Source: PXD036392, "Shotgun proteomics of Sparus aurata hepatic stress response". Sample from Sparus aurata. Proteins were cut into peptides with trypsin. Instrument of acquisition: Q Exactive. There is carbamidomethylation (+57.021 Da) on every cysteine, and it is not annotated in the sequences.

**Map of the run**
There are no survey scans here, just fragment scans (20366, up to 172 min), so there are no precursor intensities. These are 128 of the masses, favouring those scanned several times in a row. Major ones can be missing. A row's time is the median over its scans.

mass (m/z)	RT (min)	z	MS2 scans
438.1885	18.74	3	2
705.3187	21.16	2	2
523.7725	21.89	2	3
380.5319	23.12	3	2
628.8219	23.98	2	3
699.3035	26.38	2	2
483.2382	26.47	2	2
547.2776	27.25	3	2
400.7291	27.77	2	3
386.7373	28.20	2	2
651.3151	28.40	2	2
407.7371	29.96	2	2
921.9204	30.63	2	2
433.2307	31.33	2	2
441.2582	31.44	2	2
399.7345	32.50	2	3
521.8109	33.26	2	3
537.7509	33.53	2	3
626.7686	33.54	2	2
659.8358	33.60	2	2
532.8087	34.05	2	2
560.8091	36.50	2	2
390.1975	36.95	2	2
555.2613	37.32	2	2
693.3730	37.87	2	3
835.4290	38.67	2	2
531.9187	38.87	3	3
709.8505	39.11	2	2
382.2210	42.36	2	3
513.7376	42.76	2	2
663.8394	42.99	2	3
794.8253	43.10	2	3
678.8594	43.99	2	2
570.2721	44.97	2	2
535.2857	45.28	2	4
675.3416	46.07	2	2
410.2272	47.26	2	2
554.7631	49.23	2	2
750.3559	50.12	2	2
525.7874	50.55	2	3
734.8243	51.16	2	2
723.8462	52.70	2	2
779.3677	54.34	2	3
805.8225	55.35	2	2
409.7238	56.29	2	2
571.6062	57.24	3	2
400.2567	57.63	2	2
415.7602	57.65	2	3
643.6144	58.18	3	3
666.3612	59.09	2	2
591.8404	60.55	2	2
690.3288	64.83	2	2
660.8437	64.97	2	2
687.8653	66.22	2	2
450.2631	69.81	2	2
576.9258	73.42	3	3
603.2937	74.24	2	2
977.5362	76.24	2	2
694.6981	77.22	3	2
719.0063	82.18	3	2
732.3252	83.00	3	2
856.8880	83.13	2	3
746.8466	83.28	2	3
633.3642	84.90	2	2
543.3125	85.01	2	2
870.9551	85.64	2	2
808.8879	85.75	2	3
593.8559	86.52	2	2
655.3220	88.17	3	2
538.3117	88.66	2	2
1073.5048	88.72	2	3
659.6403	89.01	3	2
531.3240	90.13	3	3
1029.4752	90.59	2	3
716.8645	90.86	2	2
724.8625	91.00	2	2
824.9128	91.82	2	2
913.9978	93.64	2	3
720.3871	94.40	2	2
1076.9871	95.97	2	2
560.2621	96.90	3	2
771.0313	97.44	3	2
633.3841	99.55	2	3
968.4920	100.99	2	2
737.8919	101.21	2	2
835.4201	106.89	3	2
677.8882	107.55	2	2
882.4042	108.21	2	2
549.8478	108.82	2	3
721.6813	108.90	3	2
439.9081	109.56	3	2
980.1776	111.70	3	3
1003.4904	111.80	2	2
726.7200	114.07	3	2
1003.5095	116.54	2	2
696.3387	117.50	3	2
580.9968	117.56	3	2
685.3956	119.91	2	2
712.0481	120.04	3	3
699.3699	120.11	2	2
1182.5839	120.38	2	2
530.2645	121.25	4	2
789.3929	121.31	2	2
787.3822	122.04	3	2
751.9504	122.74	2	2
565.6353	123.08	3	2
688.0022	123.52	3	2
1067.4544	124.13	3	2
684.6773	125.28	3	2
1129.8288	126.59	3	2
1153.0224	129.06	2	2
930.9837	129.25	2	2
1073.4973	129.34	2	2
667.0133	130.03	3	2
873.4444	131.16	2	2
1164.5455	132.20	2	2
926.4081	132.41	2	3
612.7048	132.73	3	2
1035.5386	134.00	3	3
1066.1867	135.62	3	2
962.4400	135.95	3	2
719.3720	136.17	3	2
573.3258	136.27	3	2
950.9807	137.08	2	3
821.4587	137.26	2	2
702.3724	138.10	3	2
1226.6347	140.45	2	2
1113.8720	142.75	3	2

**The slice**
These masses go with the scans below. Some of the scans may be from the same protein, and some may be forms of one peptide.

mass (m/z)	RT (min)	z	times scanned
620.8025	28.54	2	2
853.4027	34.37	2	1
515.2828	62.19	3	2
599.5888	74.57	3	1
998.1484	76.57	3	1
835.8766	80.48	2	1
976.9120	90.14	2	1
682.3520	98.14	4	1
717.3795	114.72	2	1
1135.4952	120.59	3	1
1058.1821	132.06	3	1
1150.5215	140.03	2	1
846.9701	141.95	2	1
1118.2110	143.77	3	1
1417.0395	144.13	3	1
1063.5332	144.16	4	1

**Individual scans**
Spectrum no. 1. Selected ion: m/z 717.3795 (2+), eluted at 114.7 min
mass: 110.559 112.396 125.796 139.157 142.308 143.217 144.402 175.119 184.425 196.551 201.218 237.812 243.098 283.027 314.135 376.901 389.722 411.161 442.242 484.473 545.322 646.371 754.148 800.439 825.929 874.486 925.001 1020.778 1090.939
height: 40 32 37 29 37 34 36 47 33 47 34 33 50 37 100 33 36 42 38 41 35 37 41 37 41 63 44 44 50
Sequence: none found

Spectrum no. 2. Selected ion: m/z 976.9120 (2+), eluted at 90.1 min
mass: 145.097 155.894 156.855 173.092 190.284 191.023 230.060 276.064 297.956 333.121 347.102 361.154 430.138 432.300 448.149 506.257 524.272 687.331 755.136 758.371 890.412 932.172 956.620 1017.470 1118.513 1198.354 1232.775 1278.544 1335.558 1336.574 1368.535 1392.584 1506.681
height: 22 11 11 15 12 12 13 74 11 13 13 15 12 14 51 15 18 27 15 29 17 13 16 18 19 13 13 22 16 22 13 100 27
Sequence: TACDIGGCTGAMAYEFTK, firm, 99%
Source protein: Acetylserotonin O-methyltransferase-like (ASMTL, A0A671Y0B6)
Peak annotations:
1392.584 y13
276.064 internal-CD
448.149 b4
758.371 y6
687.331 y5
145.097 a2
1278.544 y11
1118.513 y10
524.272 y4
1017.470 y9
1335.558 y12
506.257 y4-H2O
173.092 b2
361.154 internal-TGAM
347.102 internal-ACD
333.121 b3
430.138 b4-H2O

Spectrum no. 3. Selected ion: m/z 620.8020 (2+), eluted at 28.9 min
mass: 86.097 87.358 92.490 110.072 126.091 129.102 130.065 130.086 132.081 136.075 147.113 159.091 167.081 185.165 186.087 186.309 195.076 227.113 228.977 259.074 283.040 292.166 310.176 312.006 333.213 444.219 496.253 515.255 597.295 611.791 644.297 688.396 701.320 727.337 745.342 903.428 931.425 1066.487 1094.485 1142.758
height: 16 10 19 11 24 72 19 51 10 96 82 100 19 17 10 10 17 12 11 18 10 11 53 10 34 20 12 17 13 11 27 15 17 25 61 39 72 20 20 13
Sequence: SRAEAETWYK, firm, 99%
Source protein: Cytoskeletal type II keratin 8 (A0A1S6JYS2)
Peak annotations:
159.091 imm. W
136.075 imm. Y
147.113 y1
931.425 b8
129.102 y1-H2O
745.342 b7
310.176 y2
130.086 y1-NH3
903.428 a8
644.297 b6
727.337 b7-H2O
444.219 b4
1066.487 a9
1094.485 b9
515.255 b5
597.295 y4
496.253 y3
227.113 b2-NH3
292.166 y2-H2O
611.791 precursor-H2O^2

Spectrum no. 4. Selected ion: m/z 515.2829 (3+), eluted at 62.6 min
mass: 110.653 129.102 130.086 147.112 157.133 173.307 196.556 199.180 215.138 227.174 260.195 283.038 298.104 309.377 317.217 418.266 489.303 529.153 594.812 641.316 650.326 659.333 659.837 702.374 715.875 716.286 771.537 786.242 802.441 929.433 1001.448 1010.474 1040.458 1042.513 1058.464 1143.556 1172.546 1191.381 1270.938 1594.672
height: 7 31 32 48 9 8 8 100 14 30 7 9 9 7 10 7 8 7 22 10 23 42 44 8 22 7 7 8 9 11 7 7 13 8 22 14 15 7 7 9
Sequence: LLEGEEDRLATGIK, firm, 99%
Source protein: Cytoskeletal type II keratin 8 (A0A1S6JYS2)
Peak annotations:
199.180 a2
147.112 y1
659.837 y12^2 iso1
659.333 y12^2
130.086 y1-NH3
129.102 y1-H2O
227.174 b2
650.326 y12-H2O^2
715.875 y13^2
594.812 y11^2
317.217 y3
489.303 y5
260.195 y2
418.266 y4

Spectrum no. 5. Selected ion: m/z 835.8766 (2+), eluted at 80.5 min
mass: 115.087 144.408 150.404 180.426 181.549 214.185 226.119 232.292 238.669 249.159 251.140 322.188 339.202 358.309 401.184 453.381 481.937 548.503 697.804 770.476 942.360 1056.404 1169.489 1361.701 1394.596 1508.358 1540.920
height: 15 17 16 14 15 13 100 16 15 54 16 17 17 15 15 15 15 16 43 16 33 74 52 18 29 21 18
Sequence: YIPQINCDESEFR, good, 90%
Source protein: Probable glycerol kinase (LOC115588215, A0A671X2P8)
Peak annotations:
226.119 internal-PQ
1056.404 y8
249.159 a2
1169.489 y9
697.804 y11^2
942.360 y7
1394.596 y11
339.202 internal-IPQ
322.188 y2

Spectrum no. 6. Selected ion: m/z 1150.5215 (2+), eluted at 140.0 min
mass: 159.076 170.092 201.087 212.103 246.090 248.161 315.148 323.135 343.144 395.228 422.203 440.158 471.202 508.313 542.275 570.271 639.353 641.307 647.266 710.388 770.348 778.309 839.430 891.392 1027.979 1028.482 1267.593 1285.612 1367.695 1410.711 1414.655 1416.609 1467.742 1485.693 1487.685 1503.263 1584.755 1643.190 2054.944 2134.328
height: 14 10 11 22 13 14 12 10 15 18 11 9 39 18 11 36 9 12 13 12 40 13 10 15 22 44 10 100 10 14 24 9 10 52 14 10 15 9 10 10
Sequence: NMPGGMQVAEPFSDEAMLFTK, firm, 99%
Source protein: Staphylococcal nuclease domain-containing protein (SND1, A0A671Z3A8)
Peak annotations:
1285.612 y11
1485.693 y13
1028.482 y19^2 iso1
471.202 internal-PGGMQ
570.271 internal-PGGMQV
1414.655 y12
212.103 internal-PGG
1027.979 y19^2
395.228 y3
508.313 y4
343.144 b3
1584.755 y14
248.161 y2
246.090 b2
647.266 internal-PFSDEA
710.388 y6
315.148 a3
201.087 internal-AE
2054.944 y19
1267.593 y11-H2O
839.430 y7
639.353 y5
440.158 b5-NH3

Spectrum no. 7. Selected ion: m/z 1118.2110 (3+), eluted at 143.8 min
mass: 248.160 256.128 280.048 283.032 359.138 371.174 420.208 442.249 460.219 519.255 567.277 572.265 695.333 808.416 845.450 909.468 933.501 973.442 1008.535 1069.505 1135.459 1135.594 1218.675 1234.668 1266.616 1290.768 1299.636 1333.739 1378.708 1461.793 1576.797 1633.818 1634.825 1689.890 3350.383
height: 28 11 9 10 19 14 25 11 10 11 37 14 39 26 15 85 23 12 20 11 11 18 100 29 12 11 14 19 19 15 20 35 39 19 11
Sequence: DIQNTQCLLNVEYQGPTCPLVTIQFGDTK, firm, 99%
Source protein: Staphylococcal nuclease domain-containing protein (SND1, A0A671Z3A8)
Peak annotations:
1218.675 y11
909.468 y8
1634.825 y15 iso1
695.333 y6
567.277 y5
1633.818 y15
248.160 y2
808.416 y7
420.208 y4
1576.797 y14
1008.535 y9
359.138 internal-PTC
1378.708 y12
1299.636 b11
371.174 internal-CPL
572.265 b5
973.442 b8
256.128 internal-GPT
1069.505 b9-NH3

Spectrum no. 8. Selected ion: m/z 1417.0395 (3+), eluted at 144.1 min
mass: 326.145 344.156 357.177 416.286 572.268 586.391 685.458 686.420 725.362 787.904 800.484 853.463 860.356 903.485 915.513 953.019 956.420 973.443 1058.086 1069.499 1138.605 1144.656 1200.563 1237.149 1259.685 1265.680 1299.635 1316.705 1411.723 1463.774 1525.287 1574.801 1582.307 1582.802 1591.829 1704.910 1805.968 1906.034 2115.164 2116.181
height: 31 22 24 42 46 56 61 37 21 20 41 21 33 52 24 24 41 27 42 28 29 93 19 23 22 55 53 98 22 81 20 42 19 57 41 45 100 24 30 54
Compared with scan 7, this peptide measures about 896.49 Da heavier. Recurring here: that scan's b5, b8 and b11. Shifted by that mass: scan 7's y2 to 1144.656 (y11 here), y4 to 1316.705 (y13 here), y5 to 1463.774 (y14 here), y6 to 1591.829 (y15 here), y7 to 1704.910 (y16 here).
Sequence: DIQNTQCLLNVEYQGPTCPLVTIQFGDTKDDVGLGLVK, firm, 99%
Source protein: Staphylococcal nuclease domain-containing protein (SND1, A0A671Z3A8)
Peak annotations:
1805.968 y17
1316.705 y13
1144.656 y11
1463.774 y14
685.458 y7
1582.802 y29^2 iso1
586.391 y6
2116.181 y20 iso1
1299.635 b11
903.485 y17^2
572.268 b5
1704.910 y16
416.286 y4
1058.086 y20^2
1574.801 y15-NH3
800.484 y8
1591.829 y15
956.420 b8-NH3
860.356 b7
326.145 internal-QNT-H2O
2115.164 y20
1069.499 b9-NH3
973.443 b8
357.177 b3
915.513 y9
953.019 y18^2
1237.149 y23^2
1259.685 y12
344.156 internal-QNT
787.904 y15-NH3^2
1525.287 y28^2
1200.563 b10
1582.307 y29^2

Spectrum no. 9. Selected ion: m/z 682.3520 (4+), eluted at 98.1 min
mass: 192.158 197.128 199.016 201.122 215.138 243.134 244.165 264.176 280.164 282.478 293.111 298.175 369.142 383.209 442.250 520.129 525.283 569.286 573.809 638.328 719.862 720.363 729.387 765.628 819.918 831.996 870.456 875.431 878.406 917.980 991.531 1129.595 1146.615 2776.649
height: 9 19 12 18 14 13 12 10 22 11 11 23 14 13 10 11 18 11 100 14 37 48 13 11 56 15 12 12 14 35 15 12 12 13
Sequence: VSDTTFAGIPVTVYEPPAGGEGHLRR, tentative, 60%
Source protein: Neutral cholesterol ester hydrolase 1 (nceh1a, A0A671WPV2), if the peptide is right
Peak annotations:
573.809 y11^2
819.918 y15^2
720.363 y13^2 iso1
719.862 y13^2
917.980 y17^2
298.175 internal-PVT
280.164 internal-PVT-H2O
197.128 internal-PV
201.122 internal-VT
525.283 y10^2
638.328 y12^2
1146.615 y11
293.111 internal-YE

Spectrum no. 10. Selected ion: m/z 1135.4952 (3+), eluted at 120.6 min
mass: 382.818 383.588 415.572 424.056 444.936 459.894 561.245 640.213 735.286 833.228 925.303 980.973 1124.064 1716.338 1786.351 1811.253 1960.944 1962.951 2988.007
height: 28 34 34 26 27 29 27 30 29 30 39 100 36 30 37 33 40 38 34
Sequence: unidentified

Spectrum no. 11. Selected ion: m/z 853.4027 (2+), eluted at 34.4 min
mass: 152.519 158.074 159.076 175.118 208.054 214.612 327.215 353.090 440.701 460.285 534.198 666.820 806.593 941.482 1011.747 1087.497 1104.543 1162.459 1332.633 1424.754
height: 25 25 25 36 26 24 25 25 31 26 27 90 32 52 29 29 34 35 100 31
Sequence: TGQSPMYENTHLATR, good, 90%
Source protein: Acetylserotonin O-methyltransferase-like (ASMTL, A0A671Y0B6)
Peak annotations:
1332.633 y11
666.820 y11^2
941.482 y8
175.118 y1
1104.543 y9
460.285 y4
159.076 b2

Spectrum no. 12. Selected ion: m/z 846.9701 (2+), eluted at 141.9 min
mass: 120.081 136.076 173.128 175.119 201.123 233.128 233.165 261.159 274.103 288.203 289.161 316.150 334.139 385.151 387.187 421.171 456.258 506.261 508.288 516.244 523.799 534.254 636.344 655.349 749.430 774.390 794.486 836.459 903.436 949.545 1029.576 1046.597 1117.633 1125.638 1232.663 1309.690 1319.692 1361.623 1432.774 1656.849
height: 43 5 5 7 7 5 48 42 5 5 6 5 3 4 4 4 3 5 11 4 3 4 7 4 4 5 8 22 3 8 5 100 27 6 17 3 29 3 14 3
Sequence: FLLSDAPLSLQGYIR, firm, 99%
Source protein: Acetylserotonin O-methyltransferase-like (ASMTL, A0A671Y0B6)
Peak annotations:
1046.597 y9
233.165 a2
120.081 imm. F
261.159 b2
1319.692 y12
1117.633 y10
836.459 y7
1232.663 y11
1432.774 y13
508.288 y4
949.545 y8
636.344 y5
201.123 internal-LS
175.119 y1
1029.576 y9-NH3
136.076 imm. Y
173.128 internal-LS-CO
274.103 internal-SDA
288.203 y2
316.150 internal-LSD
749.430 y6
387.187 internal-LSDA
523.799 y9^2

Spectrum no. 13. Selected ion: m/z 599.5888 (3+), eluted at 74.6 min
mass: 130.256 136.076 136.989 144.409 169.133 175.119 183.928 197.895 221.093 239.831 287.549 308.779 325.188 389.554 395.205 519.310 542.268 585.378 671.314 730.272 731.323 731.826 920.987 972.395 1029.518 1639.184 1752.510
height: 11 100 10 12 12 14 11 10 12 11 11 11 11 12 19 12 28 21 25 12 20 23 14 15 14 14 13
Sequence: YGDFRADDADEFGYR, firm, 99%
Source protein: Staphylococcal nuclease domain-containing protein (SND1, A0A671Z3A8)
Peak annotations:
136.076 imm. Y
542.268 y4
671.314 y5
731.826 y12^2 iso1
731.323 y12^2
395.205 y3
972.395 y8
175.119 y1
221.093 b2

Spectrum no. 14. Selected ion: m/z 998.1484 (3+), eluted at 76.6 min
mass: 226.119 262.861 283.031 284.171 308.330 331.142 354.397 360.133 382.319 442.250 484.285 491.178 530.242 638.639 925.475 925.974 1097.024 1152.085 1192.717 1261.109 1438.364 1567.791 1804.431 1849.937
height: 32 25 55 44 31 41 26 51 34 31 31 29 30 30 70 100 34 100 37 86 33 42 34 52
Sequence: AQCLGCPQEVPDNSEDLRGPLTASIHK, good, 90%
Source protein: Cystatin kininogen-type domain-containing protein (kng1, A0A671TP38)
Peak annotations:
925.974 y17^2 iso1
1152.085 y21^2
925.475 y17^2
1849.937 y17
360.133 b3
284.171 y2
331.142 internal-CLG
1192.717 y11
484.285 y4
530.242 b5
491.178 internal-CLGC

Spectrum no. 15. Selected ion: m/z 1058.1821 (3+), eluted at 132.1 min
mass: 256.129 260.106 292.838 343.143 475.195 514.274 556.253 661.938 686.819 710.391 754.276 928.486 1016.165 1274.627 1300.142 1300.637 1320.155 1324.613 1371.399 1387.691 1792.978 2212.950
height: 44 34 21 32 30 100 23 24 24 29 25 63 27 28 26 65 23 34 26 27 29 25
Sequence: VCSLNPSTTLGMYFEVVNQHNAPVPQGGR, tentative, 60%
Source protein: Protein transport protein SEC23 (SEC23B, A0A671TXD4), if the peptide is right
Peak annotations:
514.274 y5
1300.637 y24^2 iso1
260.106 b2
475.195 internal-CSLN
710.391 y7
1274.627 y12
1300.142 y24^2
556.253 b5-H2O

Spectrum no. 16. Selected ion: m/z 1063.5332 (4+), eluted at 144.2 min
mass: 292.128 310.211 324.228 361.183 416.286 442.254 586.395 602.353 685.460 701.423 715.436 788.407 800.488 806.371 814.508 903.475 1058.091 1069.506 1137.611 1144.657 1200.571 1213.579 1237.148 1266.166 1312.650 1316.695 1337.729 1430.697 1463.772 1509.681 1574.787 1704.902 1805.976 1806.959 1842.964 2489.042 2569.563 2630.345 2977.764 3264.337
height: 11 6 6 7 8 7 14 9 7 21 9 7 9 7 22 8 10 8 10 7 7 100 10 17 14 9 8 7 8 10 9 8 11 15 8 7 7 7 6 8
Sequence: DIQNTQCLLNVEYQGPTCPLVTIQFGDTKDDVGLGLVK selected as M+2, tentative, 55% / DIQNTQCLLNVEYQ[Deamidated]GPTCPLVTIQFGDTKDDVGLGLVK selected as M+1, speculative, 10% / DIQN[Deamidated]TQCLLNVEYQGPTCPLVTIQFGDTKDDVGLGLVK selected as M+1, speculative, 10% / DIQNTQCLLN[Deamidated]VEYQGPTCPLVTIQFGDTKDDVGLGLVK selected as M+1, speculative, 5%
Either deamidation, or the instrument picked a heavier isotope.
Source protein: Staphylococcal nuclease domain-containing protein (SND1, A0A671Z3A8)
Peak annotations, taking the likeliest candidate:
586.395 y6
1805.976 y17
1237.148 y23^2
1058.091 y20^2
800.488 y8
1574.787 y15-NH3
1316.695 y13
416.286 y4
903.475 y17^2
1463.772 y14
1069.506 b9-NH3
1704.902 y16
1200.571 b10
1144.657 y11
685.460 y7
310.211 internal-PLV

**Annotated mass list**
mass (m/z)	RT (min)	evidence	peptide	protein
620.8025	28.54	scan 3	SRAEAETWYK	Cytoskeletal type II keratin 8 (A0A1S6JYS2)
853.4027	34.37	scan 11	TGQSPMYENTHLATR	ASMTL
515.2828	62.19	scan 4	LLEGEEDRLATGIK	Cytoskeletal type II keratin 8 (A0A1S6JYS2)
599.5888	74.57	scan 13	YGDFRADDADEFGYR	SND1
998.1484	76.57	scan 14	AQCLGCPQEVPDNSEDLRGPLTASIHK	kng1
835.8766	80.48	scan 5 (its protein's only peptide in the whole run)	YIPQINCDESEFR	Probable glycerol kinase (A0A671X2P8) (rests on one peptide)
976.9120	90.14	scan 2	TACDIGGCTGAMAYEFTK	ASMTL
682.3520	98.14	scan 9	VSDTTFAGIPVTVYEPPAGGEGHLRR (uncertain)	nceh1a, if the peptide is right
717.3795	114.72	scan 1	not assigned	-
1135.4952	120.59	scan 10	not assigned	-
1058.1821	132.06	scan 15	VCSLNPSTTLGMYFEVVNQHNAPVPQGGR (uncertain)	SEC23B, if the peptide is right
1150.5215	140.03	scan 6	NMPGGMQVAEPFSDEAMLFTK	SND1
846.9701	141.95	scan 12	FLLSDAPLSLQGYIR	ASMTL
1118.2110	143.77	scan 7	DIQNTQCLLNVEYQGPTCPLVTIQFGDTK	SND1
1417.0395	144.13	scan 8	DIQNTQCLLNVEYQGPTCPLVTIQFGDTKDDVGLGLVK	SND1
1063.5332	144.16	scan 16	DIQNTQCLLNVEYQGPTCPLVTIQFGDTKDDVGLGLVK selected as M+2 (uncertain)	SND1

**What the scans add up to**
- Scans 2, 11 and 12: 3 peptides of Acetylserotonin O-methyltransferase-like (ASMTL, A0A671Y0B6). These scans cover residues 467-496 and 572-589 of its 733 residues.
- Scans 3 and 4: 2 peptides of Cytoskeletal type II keratin 8 (A0A1S6JYS2). These scans cover residues 304-313 and 424-437 of its 540 residues.
- Scans 6, 7, 8, 13 and 16: 4 peptides of Staphylococcal nuclease domain-containing protein (SND1, A0A671Z3A8). These scans cover residues 567-587, 821-858 and 896-910 of its 911 residues.